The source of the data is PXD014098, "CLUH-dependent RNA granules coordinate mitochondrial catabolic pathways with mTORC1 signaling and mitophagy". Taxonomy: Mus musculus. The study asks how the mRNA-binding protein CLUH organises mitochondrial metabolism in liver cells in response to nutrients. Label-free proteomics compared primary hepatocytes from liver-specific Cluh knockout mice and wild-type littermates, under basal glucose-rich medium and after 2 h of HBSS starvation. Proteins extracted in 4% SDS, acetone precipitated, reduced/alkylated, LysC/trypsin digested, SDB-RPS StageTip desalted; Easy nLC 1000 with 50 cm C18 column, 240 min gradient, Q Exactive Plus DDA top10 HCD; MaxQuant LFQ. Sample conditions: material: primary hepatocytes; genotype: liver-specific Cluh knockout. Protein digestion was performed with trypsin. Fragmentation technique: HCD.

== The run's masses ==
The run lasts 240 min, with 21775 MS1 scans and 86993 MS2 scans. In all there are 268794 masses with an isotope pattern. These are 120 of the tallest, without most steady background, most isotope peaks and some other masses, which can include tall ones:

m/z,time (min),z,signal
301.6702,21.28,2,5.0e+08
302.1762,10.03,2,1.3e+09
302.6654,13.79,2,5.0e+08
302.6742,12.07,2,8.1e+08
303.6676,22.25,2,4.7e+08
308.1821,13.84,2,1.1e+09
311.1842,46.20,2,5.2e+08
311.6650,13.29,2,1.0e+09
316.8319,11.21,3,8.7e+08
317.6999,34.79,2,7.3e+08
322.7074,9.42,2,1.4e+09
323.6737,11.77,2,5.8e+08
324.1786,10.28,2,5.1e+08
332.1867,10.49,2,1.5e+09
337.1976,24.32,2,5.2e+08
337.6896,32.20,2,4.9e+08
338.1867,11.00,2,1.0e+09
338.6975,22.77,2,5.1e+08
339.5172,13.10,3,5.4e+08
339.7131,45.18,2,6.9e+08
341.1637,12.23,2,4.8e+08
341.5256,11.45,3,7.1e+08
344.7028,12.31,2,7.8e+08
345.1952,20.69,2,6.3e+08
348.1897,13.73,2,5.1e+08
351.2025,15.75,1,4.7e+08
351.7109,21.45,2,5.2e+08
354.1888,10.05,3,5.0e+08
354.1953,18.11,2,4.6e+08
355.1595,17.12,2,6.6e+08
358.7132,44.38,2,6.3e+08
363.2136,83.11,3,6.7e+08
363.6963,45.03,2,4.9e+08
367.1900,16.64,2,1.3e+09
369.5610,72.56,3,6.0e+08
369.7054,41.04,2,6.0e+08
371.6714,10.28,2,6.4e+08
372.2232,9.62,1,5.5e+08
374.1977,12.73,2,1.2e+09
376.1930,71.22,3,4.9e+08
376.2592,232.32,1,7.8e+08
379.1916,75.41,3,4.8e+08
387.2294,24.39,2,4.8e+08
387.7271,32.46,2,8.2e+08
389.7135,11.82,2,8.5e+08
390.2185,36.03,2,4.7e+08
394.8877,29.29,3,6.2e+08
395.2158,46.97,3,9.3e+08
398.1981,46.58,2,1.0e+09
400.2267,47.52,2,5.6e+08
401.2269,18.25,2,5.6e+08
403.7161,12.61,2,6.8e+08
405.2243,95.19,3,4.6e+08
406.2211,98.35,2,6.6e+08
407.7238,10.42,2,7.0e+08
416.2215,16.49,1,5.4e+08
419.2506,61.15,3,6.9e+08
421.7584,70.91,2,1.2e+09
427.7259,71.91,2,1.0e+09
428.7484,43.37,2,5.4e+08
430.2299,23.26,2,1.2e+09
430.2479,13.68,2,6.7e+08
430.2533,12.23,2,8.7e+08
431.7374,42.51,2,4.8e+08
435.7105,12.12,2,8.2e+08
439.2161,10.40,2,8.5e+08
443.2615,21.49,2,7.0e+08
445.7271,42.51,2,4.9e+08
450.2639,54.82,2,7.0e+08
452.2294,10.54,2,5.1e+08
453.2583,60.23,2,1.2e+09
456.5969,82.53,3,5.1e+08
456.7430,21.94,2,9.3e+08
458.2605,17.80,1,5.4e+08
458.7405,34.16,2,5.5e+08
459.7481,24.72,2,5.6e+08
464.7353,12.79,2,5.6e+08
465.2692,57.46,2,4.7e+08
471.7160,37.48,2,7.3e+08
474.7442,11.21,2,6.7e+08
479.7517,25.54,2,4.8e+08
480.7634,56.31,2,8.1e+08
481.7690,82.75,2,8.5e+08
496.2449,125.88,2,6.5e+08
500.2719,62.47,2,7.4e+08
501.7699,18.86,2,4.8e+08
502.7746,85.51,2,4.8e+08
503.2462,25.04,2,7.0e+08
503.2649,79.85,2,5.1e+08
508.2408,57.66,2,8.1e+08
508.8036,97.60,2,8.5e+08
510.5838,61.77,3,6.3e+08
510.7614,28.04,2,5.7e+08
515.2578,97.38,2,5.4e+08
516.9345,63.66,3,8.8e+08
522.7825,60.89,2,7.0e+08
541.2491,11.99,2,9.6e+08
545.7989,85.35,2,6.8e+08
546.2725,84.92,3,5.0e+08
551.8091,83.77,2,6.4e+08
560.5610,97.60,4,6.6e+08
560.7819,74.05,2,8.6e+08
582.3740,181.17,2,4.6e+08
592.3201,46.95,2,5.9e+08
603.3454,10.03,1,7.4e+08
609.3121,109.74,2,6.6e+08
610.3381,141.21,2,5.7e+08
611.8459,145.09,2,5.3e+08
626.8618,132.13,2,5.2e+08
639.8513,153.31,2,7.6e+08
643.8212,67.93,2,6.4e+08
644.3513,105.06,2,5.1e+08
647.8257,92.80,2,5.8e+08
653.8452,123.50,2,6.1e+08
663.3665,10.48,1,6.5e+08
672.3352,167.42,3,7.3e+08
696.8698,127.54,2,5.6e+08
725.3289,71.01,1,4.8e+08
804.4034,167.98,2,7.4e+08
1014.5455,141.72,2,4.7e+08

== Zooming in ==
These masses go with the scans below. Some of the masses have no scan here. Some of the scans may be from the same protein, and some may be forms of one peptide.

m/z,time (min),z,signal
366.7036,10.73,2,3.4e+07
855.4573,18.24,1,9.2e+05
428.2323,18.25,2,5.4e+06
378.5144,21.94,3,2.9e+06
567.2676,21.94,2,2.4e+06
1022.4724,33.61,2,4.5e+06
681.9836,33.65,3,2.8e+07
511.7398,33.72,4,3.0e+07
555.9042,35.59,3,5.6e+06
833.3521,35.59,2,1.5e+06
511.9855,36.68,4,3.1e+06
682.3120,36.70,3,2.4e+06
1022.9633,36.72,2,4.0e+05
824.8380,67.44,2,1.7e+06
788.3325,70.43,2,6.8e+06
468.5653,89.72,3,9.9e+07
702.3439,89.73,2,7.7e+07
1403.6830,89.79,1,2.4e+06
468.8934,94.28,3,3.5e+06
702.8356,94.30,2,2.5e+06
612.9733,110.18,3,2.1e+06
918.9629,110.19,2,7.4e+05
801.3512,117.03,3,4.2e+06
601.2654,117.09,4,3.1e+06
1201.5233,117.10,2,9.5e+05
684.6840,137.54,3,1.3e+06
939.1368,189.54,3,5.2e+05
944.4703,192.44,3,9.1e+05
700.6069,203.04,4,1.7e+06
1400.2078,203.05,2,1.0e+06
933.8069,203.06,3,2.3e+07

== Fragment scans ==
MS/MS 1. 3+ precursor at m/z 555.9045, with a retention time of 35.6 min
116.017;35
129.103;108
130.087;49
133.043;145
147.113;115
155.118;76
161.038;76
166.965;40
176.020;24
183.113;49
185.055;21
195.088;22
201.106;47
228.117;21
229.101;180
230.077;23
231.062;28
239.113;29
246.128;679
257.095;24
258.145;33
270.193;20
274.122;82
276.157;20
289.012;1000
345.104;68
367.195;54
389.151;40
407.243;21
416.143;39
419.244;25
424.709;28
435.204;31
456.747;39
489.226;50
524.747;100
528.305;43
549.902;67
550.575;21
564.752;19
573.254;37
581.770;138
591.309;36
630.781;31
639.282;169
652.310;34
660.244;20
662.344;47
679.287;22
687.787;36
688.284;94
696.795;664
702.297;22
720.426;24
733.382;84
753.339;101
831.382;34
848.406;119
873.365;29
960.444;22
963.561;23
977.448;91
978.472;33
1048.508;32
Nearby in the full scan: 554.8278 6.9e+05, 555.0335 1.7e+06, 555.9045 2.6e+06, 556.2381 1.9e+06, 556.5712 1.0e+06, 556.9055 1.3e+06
Peak labels: 129.103 -> y_1-H2O | 130.087 -> y_1-NH3 | 133.043 -> a_1 | 147.113 -> y_1 | 230.077 -> internal-DN | 231.062 -> internal-DD | 246.128 -> a_2 | 258.145 -> y_2-NH3 | 274.122 -> b_2 | 345.104 -> internal-DDN | 367.195 -> y_6++ | 389.151 -> b_3 | 416.143 -> internal-DDNA | 424.709 -> y_7++ | 435.204 -> y_3 | 489.226 -> y_8++ | 524.747 -> y_9++ | 549.902 -> precursor-H2O+++ | 573.254 -> y_10-NH3++ | 581.770 -> y_10++ | 591.309 -> y_4 | 639.282 -> y_11++ | 662.344 -> y_5 | 687.787 -> y_12-H2O++ | 688.284 -> y_12-NH3++ | 696.795 -> y_12++ | 733.382 -> y_6 | 753.339 -> y_13++ | 831.382 -> y_7-NH3 | 848.406 -> y_7 | 977.448 -> y_8
Candidate peptides:
#1 C[Carbamidomethyl]LDDNAEDAARC[Carbamidomethyl]QK - firm

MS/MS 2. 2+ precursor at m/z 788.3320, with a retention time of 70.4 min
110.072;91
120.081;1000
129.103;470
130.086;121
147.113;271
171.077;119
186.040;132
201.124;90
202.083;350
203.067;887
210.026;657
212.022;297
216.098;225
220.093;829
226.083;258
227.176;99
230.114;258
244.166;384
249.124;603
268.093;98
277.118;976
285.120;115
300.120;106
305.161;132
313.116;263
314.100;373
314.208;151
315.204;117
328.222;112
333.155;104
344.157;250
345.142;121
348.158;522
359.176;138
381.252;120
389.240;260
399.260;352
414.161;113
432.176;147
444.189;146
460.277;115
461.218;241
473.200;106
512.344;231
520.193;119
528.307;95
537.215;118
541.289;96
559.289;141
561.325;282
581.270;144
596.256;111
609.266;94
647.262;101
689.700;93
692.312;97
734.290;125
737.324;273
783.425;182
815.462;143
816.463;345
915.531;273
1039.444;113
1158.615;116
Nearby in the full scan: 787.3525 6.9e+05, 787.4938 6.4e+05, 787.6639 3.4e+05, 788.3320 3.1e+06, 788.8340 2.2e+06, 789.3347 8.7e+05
Peak labels: 120.081 -> imm(F) | 202.083 -> y_2-H2O | 203.067 -> y_2-NH3 | 216.098 -> internal-QS | 220.093 -> y_2 | 249.124 -> a_2 | 277.118 -> b_2 | 333.155 -> internal-GFQ | 345.142 -> internal-TEN | 348.158 -> b_3 | 432.176 -> y_4-H2O | 444.189 -> b_5-H2O | 520.193 -> y_5-NH3 | 537.215 -> y_5 | 581.270 -> a_6 | 609.266 -> b_6 | 647.262 -> y_6-H2O | 734.290 -> y_7-H2O | 737.324 -> b_7 | 1039.444 -> b_10
Candidate peptides:
#1 FEAGGFQSSQSTENS - good

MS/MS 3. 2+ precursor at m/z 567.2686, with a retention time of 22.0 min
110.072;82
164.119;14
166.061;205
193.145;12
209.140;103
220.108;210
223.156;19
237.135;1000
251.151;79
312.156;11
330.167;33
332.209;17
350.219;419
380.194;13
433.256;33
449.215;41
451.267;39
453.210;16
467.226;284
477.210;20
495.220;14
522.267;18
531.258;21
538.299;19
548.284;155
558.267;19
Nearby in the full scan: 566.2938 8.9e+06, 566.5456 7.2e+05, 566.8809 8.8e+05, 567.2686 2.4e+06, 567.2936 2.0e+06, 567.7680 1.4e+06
Peak labels: 558.267 -> precursor-H2O++
Candidate peptides:
#1 ERQAC[Carbamidomethyl]WGAR - tentative

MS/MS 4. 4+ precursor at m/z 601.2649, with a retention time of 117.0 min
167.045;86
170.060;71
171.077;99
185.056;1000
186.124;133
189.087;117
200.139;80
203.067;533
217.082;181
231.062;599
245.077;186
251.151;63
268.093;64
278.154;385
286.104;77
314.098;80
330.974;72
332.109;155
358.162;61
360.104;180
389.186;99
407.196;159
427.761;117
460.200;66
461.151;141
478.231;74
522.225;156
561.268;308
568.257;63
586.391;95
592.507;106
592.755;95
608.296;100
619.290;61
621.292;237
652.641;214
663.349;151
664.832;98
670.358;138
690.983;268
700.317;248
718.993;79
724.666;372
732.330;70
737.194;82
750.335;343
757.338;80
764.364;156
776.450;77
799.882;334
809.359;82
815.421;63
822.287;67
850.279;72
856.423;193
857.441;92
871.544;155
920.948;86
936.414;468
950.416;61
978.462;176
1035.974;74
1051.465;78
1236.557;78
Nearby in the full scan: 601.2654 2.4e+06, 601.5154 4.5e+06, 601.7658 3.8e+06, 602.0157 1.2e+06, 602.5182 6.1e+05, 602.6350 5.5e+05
Peak labels: 186.124 -> internal-GK | 189.087 -> internal-DT-CO | 200.139 -> internal-AK | 203.067 -> a_2 | 217.082 -> internal-DT | 231.062 -> b_2 | 245.077 -> internal-DE | 278.154 -> y_2 | 314.098 -> b_3-H2O | 332.109 -> b_3 | 358.162 -> internal-DEI | 360.104 -> internal-DDE | 389.186 -> y_3-H2O | 407.196 -> y_3 | 460.200 -> y_7-NH3++ | 461.151 -> internal-TDDE | 478.231 -> internal-AKYD | 522.225 -> y_4 | 561.268 -> y_9++ | 621.292 -> y_5 | 652.641 -> y_16+++ | 690.983 -> y_17+++ | 700.317 -> y_11++ | 724.666 -> y_18+++ | 732.330 -> y_6-H2O | 750.335 -> y_6 | 764.364 -> y_12++ | 799.882 -> y_13++ | 856.423 -> y_14++ | 920.948 -> y_15++ | 936.414 -> y_7 | 978.462 -> y_16++ | 1035.974 -> y_17++ | 1236.557 -> y_10
Candidate peptides:
#1 DDTDDEIAKYDGKWEVDEMK - firm

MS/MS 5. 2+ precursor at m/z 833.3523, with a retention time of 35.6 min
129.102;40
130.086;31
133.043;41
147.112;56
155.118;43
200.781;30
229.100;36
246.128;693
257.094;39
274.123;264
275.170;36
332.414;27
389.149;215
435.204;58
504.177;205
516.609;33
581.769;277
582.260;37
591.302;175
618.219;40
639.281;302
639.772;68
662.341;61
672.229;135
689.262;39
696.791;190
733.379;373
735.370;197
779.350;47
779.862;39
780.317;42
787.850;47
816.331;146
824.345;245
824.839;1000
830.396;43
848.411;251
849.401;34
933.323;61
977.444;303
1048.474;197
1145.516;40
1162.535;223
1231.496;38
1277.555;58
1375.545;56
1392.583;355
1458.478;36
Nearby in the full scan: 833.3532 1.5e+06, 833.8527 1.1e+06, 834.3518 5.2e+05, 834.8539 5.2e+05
Same neutral mass as scan 1, in a different charge state and at about the same time. Recurring here: that scan's y_4, y_5, y_6, y_7, y_8, y_10++, y_11++ and y_12++.
Peak labels: 129.102 -> y_1-H2O | 130.086 -> y_1-NH3 | 133.043 -> a_1 | 147.112 -> y_1 | 246.128 -> a_2 | 274.123 -> b_2 | 275.170 -> y_2 | 389.149 -> b_3 | 435.204 -> y_3 | 504.177 -> b_4 | 581.769 -> y_10++ | 591.302 -> y_4 | 618.219 -> b_5 | 639.281 -> y_11++ | 662.341 -> y_5 | 672.229 -> b_6-NH3 | 689.262 -> b_6 | 696.791 -> y_12++ | 733.379 -> y_6 | 824.345 -> precursor-H2O++ | 824.839 -> precursor-NH3++ | 830.396 -> y_7-H2O | 848.411 -> y_7 | 933.323 -> b_8 | 977.444 -> y_8 | 1048.474 -> y_9 | 1145.516 -> y_10-NH3 | 1162.535 -> y_10 | 1231.496 -> b_11 | 1277.555 -> y_11 | 1375.545 -> y_12-NH3 | 1392.583 -> y_12
Candidate peptides:
#1 C[Carbamidomethyl]LDDNAEDAARC[Carbamidomethyl]QK - firm

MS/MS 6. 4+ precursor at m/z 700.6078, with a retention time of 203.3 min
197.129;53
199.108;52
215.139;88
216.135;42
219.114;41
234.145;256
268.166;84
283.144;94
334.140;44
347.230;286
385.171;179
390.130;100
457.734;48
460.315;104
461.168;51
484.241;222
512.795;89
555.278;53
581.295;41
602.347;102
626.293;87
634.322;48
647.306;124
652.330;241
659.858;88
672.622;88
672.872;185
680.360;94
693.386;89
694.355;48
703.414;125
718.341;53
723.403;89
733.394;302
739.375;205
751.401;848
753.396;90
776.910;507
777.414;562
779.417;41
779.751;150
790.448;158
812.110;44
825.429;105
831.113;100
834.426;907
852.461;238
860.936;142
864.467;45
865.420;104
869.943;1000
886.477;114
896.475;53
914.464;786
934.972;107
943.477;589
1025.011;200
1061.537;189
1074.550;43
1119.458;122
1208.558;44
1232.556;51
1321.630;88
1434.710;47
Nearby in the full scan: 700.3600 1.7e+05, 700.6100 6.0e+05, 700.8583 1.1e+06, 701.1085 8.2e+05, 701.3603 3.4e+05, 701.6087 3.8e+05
Peak labels: 197.129 -> internal-PV | 199.108 -> internal-PT | 216.135 -> y_2-H2O | 219.114 -> internal-FA | 234.145 -> y_2 | 268.166 -> b_3 | 334.140 -> internal-FAD | 347.230 -> y_3 | 385.171 -> internal-PTGE | 460.315 -> y_4 | 484.241 -> internal-PTGEV | 581.295 -> internal-PVPTGE | 602.347 -> y_11++ | 634.322 -> b_7-H2O | 647.306 -> internal-PTGEVY | 652.330 -> b_7 | 659.858 -> y_12++ | 703.414 -> y_6 | 723.403 -> a_8 | 733.394 -> y_13++ | 751.401 -> b_8 | 776.910 -> y_14++ | 777.414 -> y_14++ isotope | 790.448 -> y_7 | 834.426 -> y_15++ | 860.936 -> y_16-H2O++ | 869.943 -> y_16++ | 914.464 -> b_9 | 934.972 -> y_17-NH3++ | 943.477 -> y_17++ | 1025.011 -> y_18++ | 1061.537 -> b_10 | 1074.550 -> y_19++
Candidate peptides:
#1 APVPTGEVYFADSFDRGSLSGWILSK - firm

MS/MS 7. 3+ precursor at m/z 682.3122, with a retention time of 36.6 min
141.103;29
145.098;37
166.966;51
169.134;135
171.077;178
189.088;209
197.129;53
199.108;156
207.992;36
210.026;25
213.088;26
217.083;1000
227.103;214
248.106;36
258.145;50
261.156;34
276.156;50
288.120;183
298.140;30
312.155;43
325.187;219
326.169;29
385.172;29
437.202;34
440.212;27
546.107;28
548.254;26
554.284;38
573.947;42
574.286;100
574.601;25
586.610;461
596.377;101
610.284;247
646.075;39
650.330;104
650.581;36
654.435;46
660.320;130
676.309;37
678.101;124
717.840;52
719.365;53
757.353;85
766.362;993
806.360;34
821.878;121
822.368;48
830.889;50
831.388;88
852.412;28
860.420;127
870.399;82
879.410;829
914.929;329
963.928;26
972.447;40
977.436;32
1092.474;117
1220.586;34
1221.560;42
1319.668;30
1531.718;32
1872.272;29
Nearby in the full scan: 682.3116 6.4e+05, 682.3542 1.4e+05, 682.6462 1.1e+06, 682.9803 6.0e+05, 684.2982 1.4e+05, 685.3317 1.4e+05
Peak labels: 189.088 -> a_2 | 199.108 -> internal-PQ[Deamidated]-CO | 213.088 -> internal-PD | 217.083 -> b_2 | 227.103 -> internal-PQ[Deamidated] | 258.145 -> y_2-H2O | 276.156 -> y_2 | 288.120 -> b_3 | 298.140 -> internal-APQ[Deamidated] | 312.155 -> internal-PDV | 385.172 -> b_4 | 586.610 -> y_15+++ | 610.284 -> y_16+++ | 660.320 -> y_11++ | 676.309 -> precursor-H2O+++ | 717.840 -> y_12++ | 719.365 -> y_6 | 757.353 -> y_13-H2O++ | 766.362 -> y_13++ | 821.878 -> y_14-H2O++ | 822.368 -> y_14-NH3++ | 830.889 -> y_14++ | 831.388 -> y_7-NH3 | 870.399 -> y_15-H2O++ | 879.410 -> y_15++ | 914.929 -> y_16++ | 963.928 -> y_17-NH3++ | 972.447 -> y_17++ | 977.436 -> y_8 | 1092.474 -> y_9 | 1220.586 -> y_10 | 1531.718 -> y_13
Candidate peptides:
#1 TDAPQ[Deamidated]PDVKDEEGKEEEK - firm

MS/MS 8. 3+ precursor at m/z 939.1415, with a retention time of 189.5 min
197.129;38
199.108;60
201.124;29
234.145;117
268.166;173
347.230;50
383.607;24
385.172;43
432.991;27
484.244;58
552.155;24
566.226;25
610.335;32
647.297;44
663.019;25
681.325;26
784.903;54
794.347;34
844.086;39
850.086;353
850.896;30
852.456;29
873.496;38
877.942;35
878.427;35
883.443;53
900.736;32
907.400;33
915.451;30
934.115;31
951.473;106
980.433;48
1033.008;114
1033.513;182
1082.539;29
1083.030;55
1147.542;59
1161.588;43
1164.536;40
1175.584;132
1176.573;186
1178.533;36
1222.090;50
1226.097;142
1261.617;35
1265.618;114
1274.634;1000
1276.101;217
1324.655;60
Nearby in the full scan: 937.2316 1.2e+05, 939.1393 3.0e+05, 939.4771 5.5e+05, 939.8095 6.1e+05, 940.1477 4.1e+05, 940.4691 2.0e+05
Peak labels: 197.129 -> internal-PV | 199.108 -> internal-PT | 201.124 -> internal-SL | 234.145 -> y_2 | 268.166 -> b_3 | 347.230 -> y_3 | 385.172 -> internal-PTGE | 484.244 -> internal-PTGEV | 784.903 -> y_14++ | 850.086 -> y_23+++ | 877.942 -> y_16++ | 951.473 -> y_17++ | 1033.008 -> y_18++ | 1033.513 -> y_18++ isotope | 1082.539 -> y_19++ | 1175.584 -> y_21++ | 1226.097 -> y_22++ | 1265.618 -> y_23-H2O++ | 1274.634 -> y_23++
Candidate peptides:
#1 APVPTGEVYFADSFDRGSLSGW[Oxidation]ILSK - speculative

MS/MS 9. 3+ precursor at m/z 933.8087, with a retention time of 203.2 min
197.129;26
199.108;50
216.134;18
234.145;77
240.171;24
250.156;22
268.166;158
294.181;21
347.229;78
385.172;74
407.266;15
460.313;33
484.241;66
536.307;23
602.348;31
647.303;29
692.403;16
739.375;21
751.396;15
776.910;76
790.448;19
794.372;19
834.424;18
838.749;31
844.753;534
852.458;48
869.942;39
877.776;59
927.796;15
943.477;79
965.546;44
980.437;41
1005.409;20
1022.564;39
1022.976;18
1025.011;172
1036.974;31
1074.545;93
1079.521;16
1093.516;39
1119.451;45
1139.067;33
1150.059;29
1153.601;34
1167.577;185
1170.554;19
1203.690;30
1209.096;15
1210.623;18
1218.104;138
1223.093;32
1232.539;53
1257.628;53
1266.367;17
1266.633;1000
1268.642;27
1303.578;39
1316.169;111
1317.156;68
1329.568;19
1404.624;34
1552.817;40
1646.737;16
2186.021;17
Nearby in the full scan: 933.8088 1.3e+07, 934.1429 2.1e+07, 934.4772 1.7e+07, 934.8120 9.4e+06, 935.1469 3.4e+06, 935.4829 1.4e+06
The same neutral mass as scan 6, in a different charge state and at about the same time. The peaks in common include scan 6's y_7, y_11++, y_14++, y_15++, y_16++, y_17++, y_18++ and y_19++.
Peak labels: 197.129 -> internal-PV | 199.108 -> internal-PT | 216.134 -> y_2-H2O | 234.145 -> y_2 | 240.171 -> a_3 | 250.156 -> b_3-H2O | 268.166 -> b_3 | 294.181 -> internal-PVP | 347.229 -> y_3 | 385.172 -> internal-PTGE | 460.313 -> y_4 | 484.241 -> internal-PTGEV | 602.348 -> y_11++ | 647.303 -> internal-PTGEVY | 751.396 -> b_8 | 776.910 -> y_14++ | 790.448 -> y_7 | 834.424 -> y_15++ | 844.753 -> y_23+++ | 869.942 -> y_16++ | 877.776 -> y_24+++ | 927.796 -> precursor-H2O+++ | 943.477 -> y_17++ | 1025.011 -> y_18++ | 1074.545 -> y_19++ | 1139.067 -> y_20++ | 1167.577 -> y_21++ | 1170.554 -> b_22++ | 1203.690 -> y_11 | 1209.096 -> y_22-H2O++ | 1218.104 -> y_22++ | 1257.628 -> y_23-H2O++ | 1266.633 -> y_23++ | 1316.169 -> y_24++ | 1552.817 -> y_14
Candidate peptides:
#1 APVPTGEVYFADSFDRGSLSGWILSK - firm

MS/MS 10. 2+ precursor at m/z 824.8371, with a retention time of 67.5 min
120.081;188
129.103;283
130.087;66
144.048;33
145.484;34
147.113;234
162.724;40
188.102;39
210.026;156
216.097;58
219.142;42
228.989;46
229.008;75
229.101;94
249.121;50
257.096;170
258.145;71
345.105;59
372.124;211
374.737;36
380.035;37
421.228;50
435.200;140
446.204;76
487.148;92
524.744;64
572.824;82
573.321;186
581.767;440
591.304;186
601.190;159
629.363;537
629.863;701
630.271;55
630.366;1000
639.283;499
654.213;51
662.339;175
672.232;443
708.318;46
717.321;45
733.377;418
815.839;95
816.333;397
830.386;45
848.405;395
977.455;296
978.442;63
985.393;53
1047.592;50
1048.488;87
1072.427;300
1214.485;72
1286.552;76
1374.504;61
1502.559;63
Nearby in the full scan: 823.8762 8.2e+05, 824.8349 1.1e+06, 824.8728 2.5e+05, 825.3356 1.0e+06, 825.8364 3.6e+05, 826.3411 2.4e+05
Against scan 5, this peptide measures about 17.03 Da lighter. Shared peaks include scan 5's y_4, y_5, y_6, y_7, y_8, y_9, y_10++ and y_11++. Shifted by that mass: scan 5's b_2 to 257.096, b_3 to 372.124, b_4 to 487.148, b_5 to 601.190, b_6 to 672.232.
Peak labels: 129.103 -> y_1-H2O | 130.087 -> y_1-NH3 | 147.113 -> y_1 | 229.101 -> a_2 | 257.096 -> b_2 | 258.145 -> y_2-NH3 | 345.105 -> internal-DDN | 372.124 -> b_3 | 435.200 -> y_3 | 487.148 -> b_4 | 524.744 -> y_9++ | 581.767 -> y_10++ | 591.304 -> y_4 | 601.190 -> b_5 | 630.271 -> y_11-H2O++ | 639.283 -> y_11++ | 654.213 -> b_6-H2O | 662.339 -> y_5 | 672.232 -> b_6 | 733.377 -> y_6 | 815.839 -> precursor-H2O++ | 816.333 -> precursor-NH3++ | 830.386 -> y_7-H2O | 848.405 -> y_7 | 977.455 -> y_8 | 1048.488 -> y_9 | 1214.485 -> b_11 | 1374.504 -> b_12 | 1502.559 -> b_13
Candidate peptides:
#1 C[Pyro-carbamidomethyl]LDDNAEDAARC[Carbamidomethyl]QK - fair

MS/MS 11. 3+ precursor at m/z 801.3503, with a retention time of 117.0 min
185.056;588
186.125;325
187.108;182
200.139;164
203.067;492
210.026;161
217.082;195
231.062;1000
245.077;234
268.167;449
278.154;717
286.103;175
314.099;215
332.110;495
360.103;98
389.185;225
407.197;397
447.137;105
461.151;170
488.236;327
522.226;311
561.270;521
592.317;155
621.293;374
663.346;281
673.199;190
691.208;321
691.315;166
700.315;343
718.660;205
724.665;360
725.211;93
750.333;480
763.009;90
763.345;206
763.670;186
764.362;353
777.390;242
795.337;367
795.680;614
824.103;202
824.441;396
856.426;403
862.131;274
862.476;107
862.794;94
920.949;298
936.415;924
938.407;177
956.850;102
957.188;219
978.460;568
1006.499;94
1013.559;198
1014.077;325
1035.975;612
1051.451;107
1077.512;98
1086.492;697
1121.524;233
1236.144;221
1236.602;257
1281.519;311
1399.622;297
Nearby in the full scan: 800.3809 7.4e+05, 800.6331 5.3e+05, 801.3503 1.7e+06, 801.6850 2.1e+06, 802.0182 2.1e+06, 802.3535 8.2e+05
The same neutral mass as scan 4, at another charge and at about the same time. Recurring here: scan 4's y_9++, y_11++, y_12++, y_14++, y_15++, y_16++, y_17++ and y_18+++.
Peak labels: 186.125 -> internal-GK | 200.139 -> internal-AK | 203.067 -> a_2 | 217.082 -> internal-DT | 231.062 -> b_2 | 245.077 -> internal-DE | 278.154 -> y_2 | 314.099 -> b_3-H2O | 332.110 -> b_3 | 360.103 -> internal-DDE | 389.185 -> y_3-H2O | 407.197 -> y_3 | 447.137 -> b_4 | 461.151 -> internal-TDDE | 522.226 -> y_4 | 561.270 -> y_9++ | 621.293 -> y_5 | 673.199 -> b_6-H2O | 691.208 -> b_6 | 691.315 -> y_11-H2O++ | 700.315 -> y_11++ | 724.665 -> y_18+++ | 750.333 -> y_6 | 763.009 -> y_19+++ | 763.345 -> y_19+++ isotope | 764.362 -> y_12++ | 795.680 -> precursor-NH3+++ | 856.426 -> y_14++ | 920.949 -> y_15++ | 936.415 -> y_7 | 978.460 -> y_16++ | 1035.975 -> y_17++ | 1086.492 -> y_18++ | 1121.524 -> y_9 | 1281.519 -> b_11 | 1399.622 -> y_11
Candidate peptides:
#1 DDTDDEIAKYDGKWEVDEMK - firm

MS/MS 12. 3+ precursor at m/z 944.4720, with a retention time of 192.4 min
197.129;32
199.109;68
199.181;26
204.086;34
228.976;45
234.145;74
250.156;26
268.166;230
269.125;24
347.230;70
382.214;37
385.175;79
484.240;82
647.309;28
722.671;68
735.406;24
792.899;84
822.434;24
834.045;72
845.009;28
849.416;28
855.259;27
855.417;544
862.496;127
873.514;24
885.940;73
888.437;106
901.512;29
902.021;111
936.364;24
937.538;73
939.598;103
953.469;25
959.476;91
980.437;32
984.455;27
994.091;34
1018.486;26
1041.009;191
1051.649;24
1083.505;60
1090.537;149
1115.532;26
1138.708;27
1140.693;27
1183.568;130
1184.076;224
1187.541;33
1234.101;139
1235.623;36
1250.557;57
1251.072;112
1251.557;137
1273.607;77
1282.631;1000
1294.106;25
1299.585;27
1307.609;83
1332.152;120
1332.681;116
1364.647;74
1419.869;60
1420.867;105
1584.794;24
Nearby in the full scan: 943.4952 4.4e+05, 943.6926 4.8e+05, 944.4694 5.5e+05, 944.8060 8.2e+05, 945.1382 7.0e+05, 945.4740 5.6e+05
Compared with scan 9, this peptide measures about 31.99 Da heavier. Shared peaks include scan 9's b_3, y_2 and y_3. Shifted by that mass, divided by the ion's charge: scan 9's y_7 to 822.434, y_14 to 1584.794, y_14++ to 792.899, y_16++ to 885.940, y_17++ to 959.476.
Peak labels: 197.129 -> internal-PV | 199.109 -> internal-PT | 234.145 -> y_2 | 250.156 -> b_3-H2O | 268.166 -> b_3 | 347.230 -> y_3 | 385.175 -> internal-PTGE | 484.240 -> internal-PTGEV | 647.309 -> internal-PTGEVY | 735.406 -> y_6 | 792.899 -> y_14++ | 822.434 -> y_7 | 855.417 -> y_23+++ | 885.940 -> y_16++ | 888.437 -> y_24+++ | 959.476 -> y_17++ | 1041.009 -> y_18++ | 1090.537 -> y_19++ | 1183.568 -> y_21++ | 1184.076 -> y_21++ isotope | 1234.101 -> y_22++ | 1273.607 -> y_23-H2O++ | 1282.631 -> y_23++ | 1332.152 -> y_24++ | 1332.681 -> y_12-H2O | 1584.794 -> y_14
Candidate peptides:
#1 APVPTGEVYFADSFDRGSLSGW[Dioxidation]ILSK - good

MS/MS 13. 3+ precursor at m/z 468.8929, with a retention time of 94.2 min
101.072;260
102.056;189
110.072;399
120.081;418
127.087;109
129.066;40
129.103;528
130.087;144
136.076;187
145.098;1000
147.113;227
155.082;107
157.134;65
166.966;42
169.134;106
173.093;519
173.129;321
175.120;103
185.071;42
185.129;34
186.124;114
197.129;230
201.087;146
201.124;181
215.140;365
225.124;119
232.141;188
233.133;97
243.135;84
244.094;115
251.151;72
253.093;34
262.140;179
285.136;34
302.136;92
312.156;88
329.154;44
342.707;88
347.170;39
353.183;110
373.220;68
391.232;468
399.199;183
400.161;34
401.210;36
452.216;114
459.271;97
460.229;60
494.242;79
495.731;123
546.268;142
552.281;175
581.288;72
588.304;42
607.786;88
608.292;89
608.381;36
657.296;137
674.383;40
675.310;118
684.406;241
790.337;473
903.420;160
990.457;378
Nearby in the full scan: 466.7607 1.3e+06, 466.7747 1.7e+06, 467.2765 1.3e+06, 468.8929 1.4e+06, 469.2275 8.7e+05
Peak labels: 102.056 -> imm(E) | 110.072 -> imm(H) | 120.081 -> imm(F) | 129.103 -> y_1-H2O | 130.087 -> y_1-NH3 | 145.098 -> a_2 | 147.113 -> y_1 | 155.082 -> b_2-H2O | 173.093 -> b_2 | 173.129 -> internal-LS-CO | 201.087 -> internal-AE | 201.124 -> internal-LS | 215.140 -> internal-EL-CO | 225.124 -> internal-EL-H2O | 243.135 -> internal-EL | 253.093 -> internal-HD | 262.140 -> y_2 | 285.136 -> internal-FH | 302.136 -> b_3 | 329.154 -> y_5-H2O++ | 399.199 -> y_3 | 400.161 -> internal-FHD | 452.216 -> y_7++ | 495.731 -> y_8++ | 546.268 -> y_4 | 607.786 -> y_10-H2O++ | 608.292 -> y_10-H2O++ isotope | 657.296 -> y_5-H2O | 675.310 -> y_5 | 790.337 -> y_6 | 903.420 -> y_7 | 990.457 -> y_8
Candidate peptides:
#1 TAELSLDQ[Deamidated]FHDK - firm

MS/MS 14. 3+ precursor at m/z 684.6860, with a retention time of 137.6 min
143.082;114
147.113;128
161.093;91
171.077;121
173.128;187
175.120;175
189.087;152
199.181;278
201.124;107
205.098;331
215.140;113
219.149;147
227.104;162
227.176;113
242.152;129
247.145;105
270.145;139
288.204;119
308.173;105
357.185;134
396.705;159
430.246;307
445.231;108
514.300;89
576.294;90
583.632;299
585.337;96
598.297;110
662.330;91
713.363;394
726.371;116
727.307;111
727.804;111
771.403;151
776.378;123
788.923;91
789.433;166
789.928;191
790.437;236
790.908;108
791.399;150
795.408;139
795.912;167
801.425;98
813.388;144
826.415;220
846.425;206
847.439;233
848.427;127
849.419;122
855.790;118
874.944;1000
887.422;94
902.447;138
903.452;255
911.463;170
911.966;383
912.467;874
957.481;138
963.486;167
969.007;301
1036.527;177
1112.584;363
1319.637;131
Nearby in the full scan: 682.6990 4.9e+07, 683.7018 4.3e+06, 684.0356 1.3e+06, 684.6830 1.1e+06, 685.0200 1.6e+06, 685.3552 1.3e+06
Peak labels: 147.113 -> y_1 | 205.098 -> b_2 | 357.185 -> y_6++ | 430.246 -> y_3 | 576.294 -> y_10++ | 583.632 -> y_16+++ | 598.297 -> y_5-H2O | 713.363 -> y_6 | 726.371 -> y_13++ | 826.415 -> y_15++ | 874.944 -> y_16++ | 957.481 -> y_8 | 1036.527 -> y_9-H2O
Candidate peptides:
#1 FGVPAEGRSPPPFPGEPWK - firm

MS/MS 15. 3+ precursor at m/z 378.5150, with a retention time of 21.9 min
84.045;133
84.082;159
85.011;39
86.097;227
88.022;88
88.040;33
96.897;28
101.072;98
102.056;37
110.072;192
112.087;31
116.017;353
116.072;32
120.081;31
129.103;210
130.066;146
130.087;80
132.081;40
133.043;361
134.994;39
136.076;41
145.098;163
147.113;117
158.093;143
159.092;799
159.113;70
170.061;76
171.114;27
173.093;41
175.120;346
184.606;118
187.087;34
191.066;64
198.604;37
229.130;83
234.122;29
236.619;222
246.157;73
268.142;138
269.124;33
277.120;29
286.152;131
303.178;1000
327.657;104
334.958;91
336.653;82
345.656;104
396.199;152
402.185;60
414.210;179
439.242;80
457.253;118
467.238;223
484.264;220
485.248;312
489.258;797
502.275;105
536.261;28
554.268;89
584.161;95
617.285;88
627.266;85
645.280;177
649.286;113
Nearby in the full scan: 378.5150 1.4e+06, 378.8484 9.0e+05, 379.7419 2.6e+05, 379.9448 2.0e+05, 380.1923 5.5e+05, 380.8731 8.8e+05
Peak labels: 84.045 -> imm(E-H2O) | 101.072 -> imm(Q) | 102.056 -> a_1 | 112.087 -> imm(R-NH3) | 133.043 -> imm(C(cam)) | 158.093 -> y_1-NH3 | 159.092 -> imm(W) | 175.120 -> y_1 | 198.604 -> b_3-H2O++ | 229.130 -> y_2-NH3 | 234.122 -> b_4-H2O++ | 236.619 -> y_4-NH3++ | 246.157 -> y_2 | 268.142 -> b_2-H2O | 269.124 -> b_2-NH3 | 286.152 -> b_2 | 303.178 -> y_3 | 396.199 -> b_3-H2O | 414.210 -> b_3 | 457.253 -> a_4 | 467.238 -> b_4-H2O | 485.248 -> b_4 | 489.258 -> y_4 | 617.285 -> a_5 | 627.266 -> b_5-H2O | 645.280 -> b_5 | 649.286 -> y_5
Candidate peptides:
#1 ERQAC[Carbamidomethyl]WGAR - firm

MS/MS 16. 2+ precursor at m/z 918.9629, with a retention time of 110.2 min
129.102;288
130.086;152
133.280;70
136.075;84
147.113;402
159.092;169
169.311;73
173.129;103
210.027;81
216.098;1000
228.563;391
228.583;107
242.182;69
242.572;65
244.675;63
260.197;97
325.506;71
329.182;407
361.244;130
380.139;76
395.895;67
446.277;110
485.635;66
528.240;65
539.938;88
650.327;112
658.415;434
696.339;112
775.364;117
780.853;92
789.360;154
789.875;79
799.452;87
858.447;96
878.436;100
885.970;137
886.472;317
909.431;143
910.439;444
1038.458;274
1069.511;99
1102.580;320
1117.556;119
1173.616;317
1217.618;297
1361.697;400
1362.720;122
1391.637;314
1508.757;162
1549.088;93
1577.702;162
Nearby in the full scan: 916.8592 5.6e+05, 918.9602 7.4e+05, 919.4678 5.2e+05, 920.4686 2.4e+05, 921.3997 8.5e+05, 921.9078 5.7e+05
Peak labels: 129.102 -> y_1-H2O | 130.086 -> y_1-NH3 | 147.113 -> y_1 | 216.098 -> b_2 | 260.197 -> y_2 | 329.182 -> b_3 | 361.244 -> y_3 | 658.415 -> y_6 | 1102.580 -> y_10 | 1173.616 -> y_11 | 1361.697 -> y_13 | 1508.757 -> y_14
Candidate peptides:
#1 SQIFSTASDNQPTVTIK - good

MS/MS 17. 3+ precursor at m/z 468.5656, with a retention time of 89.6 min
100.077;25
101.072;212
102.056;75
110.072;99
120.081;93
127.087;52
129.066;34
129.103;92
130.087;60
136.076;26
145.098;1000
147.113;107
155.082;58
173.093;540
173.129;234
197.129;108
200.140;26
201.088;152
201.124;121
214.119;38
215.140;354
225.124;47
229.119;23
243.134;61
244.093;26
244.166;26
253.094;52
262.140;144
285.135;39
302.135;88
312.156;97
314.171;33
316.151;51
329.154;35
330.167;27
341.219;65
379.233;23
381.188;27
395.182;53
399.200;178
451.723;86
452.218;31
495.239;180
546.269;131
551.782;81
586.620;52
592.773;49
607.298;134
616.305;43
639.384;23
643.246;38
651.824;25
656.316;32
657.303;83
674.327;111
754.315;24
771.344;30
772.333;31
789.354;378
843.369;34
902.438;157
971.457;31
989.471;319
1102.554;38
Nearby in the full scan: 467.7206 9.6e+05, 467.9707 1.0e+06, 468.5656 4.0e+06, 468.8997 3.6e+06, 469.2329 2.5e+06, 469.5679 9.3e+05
Relative to scan 13, the neutral mass is about 0.98 Da lighter. Recurring here: that scan's b_2, b_3, y_1, y_2, y_3 and y_4. Moved by the same mass, divided by the ion's charge: scan 13's y_5 to 674.327, y_6 to 789.354, y_7 to 902.438, y_7++ to 451.723, y_8 to 989.471.
Peak labels: 101.072 -> imm(Q) | 102.056 -> imm(E) | 110.072 -> imm(H) | 120.081 -> imm(F) | 129.103 -> y_1-H2O | 130.087 -> y_1-NH3 | 145.098 -> a_2 | 147.113 -> y_1 | 155.082 -> b_2-H2O | 173.093 -> b_2 | 173.129 -> internal-LS-CO | 201.088 -> internal-AE | 201.124 -> internal-LS | 215.140 -> internal-EL-CO | 225.124 -> internal-EL-H2O | 229.119 -> internal-LD | 243.134 -> internal-EL | 244.093 -> internal-DQ | 253.094 -> internal-HD | 262.140 -> y_2 | 285.135 -> internal-FH | 302.135 -> b_3 | 312.156 -> internal-ELS-H2O | 314.171 -> internal-AEL | 316.151 -> internal-SLD | 329.154 -> y_5-NH3++ | 330.167 -> internal-ELS | 381.188 -> y_3-H2O | 395.182 -> y_6++ | 399.200 -> y_3 | 451.723 -> y_7++ | 495.239 -> y_8++ | 546.269 -> y_4 | 551.782 -> y_9++ | 607.298 -> y_10-H2O++ | 616.305 -> y_10++ | 651.824 -> y_11++ | 656.316 -> y_5-H2O | 657.303 -> y_5-NH3 | 674.327 -> y_5 | 771.344 -> y_6-H2O | 772.333 -> y_6-NH3 | 789.354 -> y_6 | 902.438 -> y_7 | 971.457 -> y_8-H2O | 989.471 -> y_8 | 1102.554 -> y_9
Candidate peptides:
#1 TAELSLDQFHDK - firm

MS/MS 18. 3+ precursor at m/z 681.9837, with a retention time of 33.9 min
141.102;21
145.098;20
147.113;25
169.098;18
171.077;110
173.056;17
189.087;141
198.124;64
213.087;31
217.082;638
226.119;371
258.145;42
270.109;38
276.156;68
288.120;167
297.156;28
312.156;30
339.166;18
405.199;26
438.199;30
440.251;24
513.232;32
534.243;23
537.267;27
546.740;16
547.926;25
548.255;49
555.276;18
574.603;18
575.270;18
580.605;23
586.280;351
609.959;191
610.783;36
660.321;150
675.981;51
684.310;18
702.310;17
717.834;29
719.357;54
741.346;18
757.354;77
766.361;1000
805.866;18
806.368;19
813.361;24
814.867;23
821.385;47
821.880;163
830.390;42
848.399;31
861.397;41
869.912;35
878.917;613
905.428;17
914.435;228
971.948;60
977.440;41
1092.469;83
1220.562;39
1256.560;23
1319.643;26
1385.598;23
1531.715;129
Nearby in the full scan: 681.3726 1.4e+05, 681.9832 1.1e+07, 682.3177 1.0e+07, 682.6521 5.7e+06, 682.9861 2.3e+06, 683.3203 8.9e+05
Compared with scan 7, the neutral mass is about 0.99 Da lighter. Shared peaks include scan 7's y_6, y_8, y_9, y_10, y_11++, y_12++, y_13 and y_13++. Moved by the same mass, divided by the ion's charge: scan 7's y_14++ to 830.390, y_15++ to 878.917, y_15+++ to 586.280, y_16++ to 914.435, y_16+++ to 609.959.
Peak labels: 141.102 -> internal-AP-CO | 147.113 -> y_1 | 169.098 -> internal-AP | 189.087 -> a_2 | 198.124 -> internal-PQ-CO | 213.087 -> internal-PD | 217.082 -> b_2 | 226.119 -> internal-PQ | 258.145 -> y_2-H2O | 270.109 -> b_3-H2O | 276.156 -> y_2 | 288.120 -> b_3 | 297.156 -> internal-APQ | 312.156 -> internal-PDV | 405.199 -> y_3 | 438.199 -> internal-PQPD | 440.251 -> internal-PDVK | 513.232 -> b_5 | 534.243 -> y_4 | 537.267 -> internal-PQPDV | 546.740 -> y_9++ | 555.276 -> internal-PDVKD | 586.280 -> y_15+++ | 609.959 -> y_16+++ | 610.783 -> y_10++ | 660.321 -> y_11++ | 675.981 -> precursor-H2O+++ | 717.834 -> y_12++ | 719.357 -> y_6 | 757.354 -> y_13-H2O++ | 766.361 -> y_13++ | 806.368 -> b_8-H2O | 821.385 -> y_14-H2O++ | 821.880 -> y_14-NH3++ | 830.390 -> y_14++ | 848.399 -> y_7 | 869.912 -> y_15-H2O++ | 878.917 -> y_15++ | 905.428 -> y_16-H2O++ | 914.435 -> y_16++ | 971.948 -> y_17++ | 977.440 -> y_8 | 1092.469 -> y_9 | 1220.562 -> y_10 | 1319.643 -> y_11 | 1531.715 -> y_13
Candidate peptides:
#1 TDAPQPDVKDEEGKEEEK - firm

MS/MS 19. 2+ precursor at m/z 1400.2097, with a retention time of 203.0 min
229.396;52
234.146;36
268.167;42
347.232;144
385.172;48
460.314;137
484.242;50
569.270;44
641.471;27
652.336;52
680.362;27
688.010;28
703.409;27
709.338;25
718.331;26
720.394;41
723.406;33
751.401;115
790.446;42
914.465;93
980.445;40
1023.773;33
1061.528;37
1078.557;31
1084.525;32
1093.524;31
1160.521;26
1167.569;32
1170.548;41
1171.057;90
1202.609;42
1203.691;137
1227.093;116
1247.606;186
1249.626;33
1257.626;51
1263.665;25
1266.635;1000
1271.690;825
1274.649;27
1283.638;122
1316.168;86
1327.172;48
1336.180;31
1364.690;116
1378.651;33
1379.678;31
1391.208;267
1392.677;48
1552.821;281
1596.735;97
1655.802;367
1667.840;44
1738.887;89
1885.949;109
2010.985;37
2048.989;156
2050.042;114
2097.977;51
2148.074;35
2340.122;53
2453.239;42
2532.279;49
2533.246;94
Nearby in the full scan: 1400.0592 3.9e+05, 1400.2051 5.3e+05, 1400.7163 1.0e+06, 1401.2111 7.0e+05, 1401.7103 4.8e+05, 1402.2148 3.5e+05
The same neutral mass as scan 9, in a different charge state and at about the same time. Recurring here: that scan's y_3, y_4, y_7, y_11, y_14, y_21++, y_23++ and y_24++.
Peak labels: 234.146 -> y_2 | 268.167 -> b_3 | 347.232 -> y_3 | 385.172 -> internal-PTGE | 460.314 -> y_4 | 484.242 -> internal-PTGEV | 652.336 -> b_7 | 703.409 -> y_6 | 723.406 -> a_8 | 751.401 -> b_8 | 790.446 -> y_7 | 914.465 -> b_9 | 1061.528 -> b_10 | 1167.569 -> y_21++ | 1170.548 -> b_22++ | 1171.057 -> b_22++ isotope | 1203.691 -> y_11 | 1227.093 -> b_23++ | 1247.606 -> b_12 | 1257.626 -> y_23-H2O++ | 1266.635 -> y_23++ | 1274.649 -> b_24-H2O++ | 1283.638 -> b_24++ | 1316.168 -> y_24++ | 1327.172 -> b_25++ | 1364.690 -> y_25++ | 1391.208 -> precursor-H2O++ | 1552.821 -> y_14 | 1596.735 -> b_15 | 1667.840 -> y_15 | 1738.887 -> y_16 | 1885.949 -> y_17 | 2048.989 -> y_18 | 2148.074 -> y_19 | 2340.122 -> b_22 | 2532.279 -> y_23
Candidate peptides:
#1 APVPTGEVYFADSFDRGSLSGWILSK - firm

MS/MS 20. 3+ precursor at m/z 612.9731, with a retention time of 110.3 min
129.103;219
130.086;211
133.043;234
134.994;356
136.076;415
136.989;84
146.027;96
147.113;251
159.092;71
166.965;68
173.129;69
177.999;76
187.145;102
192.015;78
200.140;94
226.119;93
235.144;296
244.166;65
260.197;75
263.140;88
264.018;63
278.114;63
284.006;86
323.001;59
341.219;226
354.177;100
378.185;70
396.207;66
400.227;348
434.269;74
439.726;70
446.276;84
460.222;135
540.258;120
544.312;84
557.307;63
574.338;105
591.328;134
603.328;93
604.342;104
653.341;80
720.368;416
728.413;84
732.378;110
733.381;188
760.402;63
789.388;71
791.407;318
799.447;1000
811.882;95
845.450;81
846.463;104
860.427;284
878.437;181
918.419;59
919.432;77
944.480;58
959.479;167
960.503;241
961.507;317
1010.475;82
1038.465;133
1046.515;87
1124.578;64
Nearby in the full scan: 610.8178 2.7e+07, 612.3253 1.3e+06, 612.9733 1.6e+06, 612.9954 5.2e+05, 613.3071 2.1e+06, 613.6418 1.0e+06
Peak labels: 129.103 -> y_1-H2O | 130.086 -> y_1-NH3 | 133.043 -> imm(C(cam)) | 147.113 -> y_1 | 159.092 -> imm(W) | 226.119 -> internal-PQ | 260.197 -> y_2 | 354.177 -> internal-PQQ | 396.207 -> b_7++ | 400.227 -> y_6++ | 439.726 -> b_8++ | 446.276 -> y_3 | 540.258 -> internal-PQQW | 557.307 -> y_4-NH3 | 574.338 -> y_4 | 591.328 -> b_5 | 653.341 -> internal-PQQWI | 720.368 -> b_6 | 791.407 -> b_7 | 799.447 -> y_6 | 860.427 -> b_8-H2O | 878.437 -> b_8 | 959.479 -> y_7 | 1010.475 -> a_9 | 1038.465 -> b_9 | 1046.515 -> y_8
Candidate peptides:
#1 LRSSFEASC[Carbamidomethyl]PQQWIK - firm

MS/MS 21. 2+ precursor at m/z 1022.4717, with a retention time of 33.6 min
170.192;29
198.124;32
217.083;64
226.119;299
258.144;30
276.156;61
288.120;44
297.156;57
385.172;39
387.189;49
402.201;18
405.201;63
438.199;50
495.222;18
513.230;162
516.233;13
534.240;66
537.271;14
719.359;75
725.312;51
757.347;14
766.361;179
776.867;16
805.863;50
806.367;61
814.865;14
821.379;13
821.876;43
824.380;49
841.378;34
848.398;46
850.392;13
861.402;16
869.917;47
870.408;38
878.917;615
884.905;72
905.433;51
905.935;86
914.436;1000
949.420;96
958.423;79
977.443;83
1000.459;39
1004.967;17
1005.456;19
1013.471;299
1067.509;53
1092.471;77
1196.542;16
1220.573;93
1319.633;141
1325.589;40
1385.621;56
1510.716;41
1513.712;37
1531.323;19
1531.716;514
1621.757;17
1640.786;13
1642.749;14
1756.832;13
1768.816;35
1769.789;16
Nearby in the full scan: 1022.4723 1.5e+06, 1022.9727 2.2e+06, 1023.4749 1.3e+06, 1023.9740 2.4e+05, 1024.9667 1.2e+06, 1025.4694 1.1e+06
Same neutral mass as scan 18, at another charge and at about the same time. The peaks in common include that scan's y_8, y_9, y_10, y_11, y_13, y_13++, y_15++ and y_16++.
Peak labels: 198.124 -> internal-PQ-CO | 217.083 -> b_2 | 226.119 -> internal-PQ | 258.144 -> y_2-H2O | 276.156 -> y_2 | 288.120 -> b_3 | 297.156 -> internal-APQ | 385.172 -> b_4 | 387.189 -> y_3-H2O | 405.201 -> y_3 | 438.199 -> internal-PQPD | 495.222 -> b_5-H2O | 513.230 -> b_5 | 516.233 -> y_4-H2O | 534.240 -> y_4 | 537.271 -> internal-PQPDV | 719.359 -> y_6 | 725.312 -> b_7 | 766.361 -> y_13++ | 806.367 -> b_8-H2O | 821.379 -> y_14-H2O++ | 821.876 -> y_14-NH3++ | 824.380 -> b_8 | 848.398 -> y_7 | 869.917 -> y_15-H2O++ | 870.408 -> y_15-NH3++ | 878.917 -> y_15++ | 884.905 -> b_16++ | 905.433 -> y_16-H2O++ | 905.935 -> y_16-H2O++ isotope | 914.436 -> y_16++ | 949.420 -> b_17++ | 977.443 -> y_8 | 1013.471 -> precursor-H2O++ | 1067.509 -> b_10 | 1092.471 -> y_9 | 1196.542 -> b_11 | 1220.573 -> y_10 | 1319.633 -> y_11 | 1325.589 -> b_12 | 1510.716 -> b_14 | 1513.712 -> y_13-H2O | 1531.716 -> y_13 | 1642.749 -> y_14-NH3 | 1756.832 -> y_15
Candidate peptides:
#1 TDAPQPDVKDEEGKEEEK - firm

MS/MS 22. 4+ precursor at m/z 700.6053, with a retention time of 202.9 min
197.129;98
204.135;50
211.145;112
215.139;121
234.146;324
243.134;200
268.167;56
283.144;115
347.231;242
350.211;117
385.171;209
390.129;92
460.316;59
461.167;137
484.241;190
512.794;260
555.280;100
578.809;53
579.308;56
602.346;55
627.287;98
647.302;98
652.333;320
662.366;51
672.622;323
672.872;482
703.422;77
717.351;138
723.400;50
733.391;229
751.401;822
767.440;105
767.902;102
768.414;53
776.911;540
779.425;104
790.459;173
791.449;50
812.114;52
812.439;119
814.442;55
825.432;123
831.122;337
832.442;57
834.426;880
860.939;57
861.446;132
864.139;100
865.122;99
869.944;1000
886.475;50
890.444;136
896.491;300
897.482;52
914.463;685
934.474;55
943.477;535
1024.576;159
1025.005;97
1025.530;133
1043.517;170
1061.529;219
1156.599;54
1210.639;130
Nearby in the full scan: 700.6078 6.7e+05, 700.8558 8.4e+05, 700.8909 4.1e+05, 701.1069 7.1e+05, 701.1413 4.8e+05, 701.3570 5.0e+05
Same precursor as scan 6 and at about the same time. Recurring here: scan 6's y_6, y_11++, y_13++, y_14++, y_15++, y_16++, y_17++ and y_18++.
Peak labels: 197.129 -> internal-PV | 234.146 -> y_2 | 268.167 -> b_3 | 347.231 -> y_3 | 385.171 -> internal-PTGE | 460.316 -> y_4 | 484.241 -> internal-PTGEV | 602.346 -> y_11++ | 647.302 -> internal-PTGEVY | 652.333 -> b_7 | 703.422 -> y_6 | 733.391 -> y_13++ | 751.401 -> b_8 | 767.902 -> y_14-H2O++ | 776.911 -> y_14++ | 834.426 -> y_15++ | 860.939 -> y_16-H2O++ | 869.944 -> y_16++ | 886.475 -> a_9 | 914.463 -> b_9 | 934.474 -> y_17-H2O++ | 943.477 -> y_17++ | 1025.005 -> y_18++ | 1043.517 -> b_10-H2O | 1061.529 -> b_10
Candidate peptides:
#1 APVPTGEVYFADSFDRGSLSGWILSK - firm

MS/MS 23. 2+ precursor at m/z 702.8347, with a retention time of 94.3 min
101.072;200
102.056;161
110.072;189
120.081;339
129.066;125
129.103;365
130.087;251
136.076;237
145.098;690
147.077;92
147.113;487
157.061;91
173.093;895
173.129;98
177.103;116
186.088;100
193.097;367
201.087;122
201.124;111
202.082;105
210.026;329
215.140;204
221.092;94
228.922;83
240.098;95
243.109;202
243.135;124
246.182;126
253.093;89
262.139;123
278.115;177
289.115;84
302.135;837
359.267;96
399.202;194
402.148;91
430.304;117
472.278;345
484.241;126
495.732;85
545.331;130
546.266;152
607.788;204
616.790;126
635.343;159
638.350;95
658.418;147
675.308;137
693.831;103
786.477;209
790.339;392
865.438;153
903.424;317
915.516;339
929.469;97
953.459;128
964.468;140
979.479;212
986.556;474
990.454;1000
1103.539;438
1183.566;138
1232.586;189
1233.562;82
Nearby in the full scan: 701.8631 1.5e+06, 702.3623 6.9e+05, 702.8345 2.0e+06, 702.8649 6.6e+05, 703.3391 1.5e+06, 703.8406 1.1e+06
The same neutral mass as scan 13, at another charge and at about the same time. The peaks in common include scan 13's y_2, y_3, y_4, y_5, y_6, y_7, y_8 and y_8++.
Peak labels: 102.056 -> imm(E) | 110.072 -> imm(H) | 120.081 -> imm(F) | 129.103 -> y_1-H2O | 130.087 -> y_1-NH3 | 145.098 -> a_2 | 147.113 -> y_1 | 173.093 -> b_2 | 173.129 -> internal-LS-CO | 201.087 -> internal-AE | 201.124 -> internal-LS | 215.140 -> internal-EL-CO | 243.135 -> internal-EL | 253.093 -> internal-HD | 262.139 -> y_2 | 302.135 -> b_3 | 399.202 -> y_3 | 484.241 -> b_5-H2O | 495.732 -> y_8++ | 546.266 -> y_4 | 607.788 -> y_10-H2O++ | 616.790 -> y_10++ | 675.308 -> y_5 | 693.831 -> precursor-H2O++ | 790.339 -> y_6 | 903.424 -> y_7 | 990.454 -> y_8 | 1103.539 -> y_9 | 1232.586 -> y_10
Candidate peptides:
#1 TAELSLDQ[Deamidated]FHDK - firm

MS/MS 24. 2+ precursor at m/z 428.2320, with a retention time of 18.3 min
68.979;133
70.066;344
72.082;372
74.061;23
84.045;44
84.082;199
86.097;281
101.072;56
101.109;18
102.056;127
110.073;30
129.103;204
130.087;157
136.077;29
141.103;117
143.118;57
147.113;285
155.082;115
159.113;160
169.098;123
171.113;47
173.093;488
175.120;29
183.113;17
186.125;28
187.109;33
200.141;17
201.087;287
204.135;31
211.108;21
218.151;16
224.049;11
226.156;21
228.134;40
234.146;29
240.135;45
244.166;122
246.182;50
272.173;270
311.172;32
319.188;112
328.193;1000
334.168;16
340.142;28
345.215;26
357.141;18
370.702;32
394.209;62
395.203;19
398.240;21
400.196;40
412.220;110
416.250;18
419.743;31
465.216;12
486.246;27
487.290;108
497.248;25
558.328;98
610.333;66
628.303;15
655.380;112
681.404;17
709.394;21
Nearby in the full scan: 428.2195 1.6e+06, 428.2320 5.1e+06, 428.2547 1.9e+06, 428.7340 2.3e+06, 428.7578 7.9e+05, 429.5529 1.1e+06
Peak labels: 70.066 -> imm(P) | 74.061 -> imm(T) | 84.045 -> imm(E-H2O) | 84.082 -> imm(K-NH3) | 101.109 -> imm(K) | 102.056 -> imm(E) | 129.103 -> y_1-H2O | 130.087 -> y_1-NH3 | 141.103 -> internal-PA-CO | 147.113 -> y_1 | 169.098 -> internal-PA | 173.093 -> a_2 | 201.087 -> b_2 | 226.156 -> y_2-H2O | 240.135 -> internal-PAA | 244.166 -> y_2 | 311.172 -> internal-PAAA | 319.188 -> y_7-H2O++ | 328.193 -> y_7++ | 345.215 -> y_3 | 398.240 -> y_4-H2O | 412.220 -> internal-PAAAT | 416.250 -> y_4 | 487.290 -> y_5 | 558.328 -> y_6 | 655.380 -> y_7
Candidate peptides:
#1 AEPAAATPK - firm

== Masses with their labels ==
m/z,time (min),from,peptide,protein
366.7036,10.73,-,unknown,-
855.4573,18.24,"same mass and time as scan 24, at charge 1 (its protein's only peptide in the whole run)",AEPAAATPK,Saysd1 (rests on one peptide)
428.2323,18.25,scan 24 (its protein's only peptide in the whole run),AEPAAATPK,Saysd1 (rests on one peptide)
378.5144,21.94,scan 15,ERQAC[Carbamidomethyl]WGAR,Coa6
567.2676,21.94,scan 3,ERQAC[Carbamidomethyl]WGAR (uncertain),"Coa6, if the peptide is right"
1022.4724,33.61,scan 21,TDAPQPDVKDEEGKEEEK,Canx
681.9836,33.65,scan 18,TDAPQPDVKDEEGKEEEK,Canx
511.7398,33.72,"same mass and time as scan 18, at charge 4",TDAPQPDVKDEEGKEEEK,Canx
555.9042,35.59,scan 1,C[Carbamidomethyl]LDDNAEDAARC[Carbamidomethyl]QK,Coa6
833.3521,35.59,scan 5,C[Carbamidomethyl]LDDNAEDAARC[Carbamidomethyl]QK,Coa6
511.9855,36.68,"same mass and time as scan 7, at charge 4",TDAPQ[Deamidated]PDVKDEEGKEEEK,Canx
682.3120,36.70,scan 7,TDAPQ[Deamidated]PDVKDEEGKEEEK,Canx
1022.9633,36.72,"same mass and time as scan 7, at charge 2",TDAPQ[Deamidated]PDVKDEEGKEEEK,Canx
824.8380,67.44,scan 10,C[Pyro-carbamidomethyl]LDDNAEDAARC[Carbamidomethyl]QK (uncertain),"Coa6, if the peptide is right"
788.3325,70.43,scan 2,FEAGGFQSSQSTENS,Coa6
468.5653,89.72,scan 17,TAELSLDQFHDK,Canx
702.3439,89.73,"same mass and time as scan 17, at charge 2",TAELSLDQFHDK,Canx
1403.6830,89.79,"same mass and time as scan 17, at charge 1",TAELSLDQFHDK,Canx
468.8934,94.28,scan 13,TAELSLDQ[Deamidated]FHDK,Canx
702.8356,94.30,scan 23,TAELSLDQ[Deamidated]FHDK,Canx
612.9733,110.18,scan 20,LRSSFEASC[Carbamidomethyl]PQQWIK,Coa6
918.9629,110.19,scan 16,SQIFSTASDNQPTVTIK,Hspa5
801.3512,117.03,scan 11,DDTDDEIAKYDGKWEVDEMK,Canx
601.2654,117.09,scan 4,DDTDDEIAKYDGKWEVDEMK,Canx
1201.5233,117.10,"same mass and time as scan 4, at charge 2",DDTDDEIAKYDGKWEVDEMK,Canx
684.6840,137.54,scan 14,FGVPAEGRSPPPFPGEPWK,Hspb8
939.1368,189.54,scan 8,APVPTGEVYFADSFDRGSLSGW[Oxidation]ILSK (only a guess),"Canx, if the peptide is right"
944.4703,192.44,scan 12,APVPTGEVYFADSFDRGSLSGW[Dioxidation]ILSK,Canx
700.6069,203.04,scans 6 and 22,APVPTGEVYFADSFDRGSLSGWILSK,Canx
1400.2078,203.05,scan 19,APVPTGEVYFADSFDRGSLSGWILSK,Canx
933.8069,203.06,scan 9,APVPTGEVYFADSFDRGSLSGWILSK,Canx

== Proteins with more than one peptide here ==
- Scans 1, 2, 5, 15 and 20: 4 peptides of Cytochrome c oxidase assembly factor 6 homolog (Coa6, Q8BGD8). These scans cover residues 8-16, 22-50 and 65-79 of its 79 residues. Scans 3 and 10 may belong here too.
- Scans 4, 6, 7, 9, 11, 12, 13, 17, 18, 19, 21, 22 and 23: 4 peptides of Calnexin (Canx, P35564). These scans cover residues 63-88, 92-111, 172-183 and 518-535 of its 591 residues. Scan 8 may belong here too.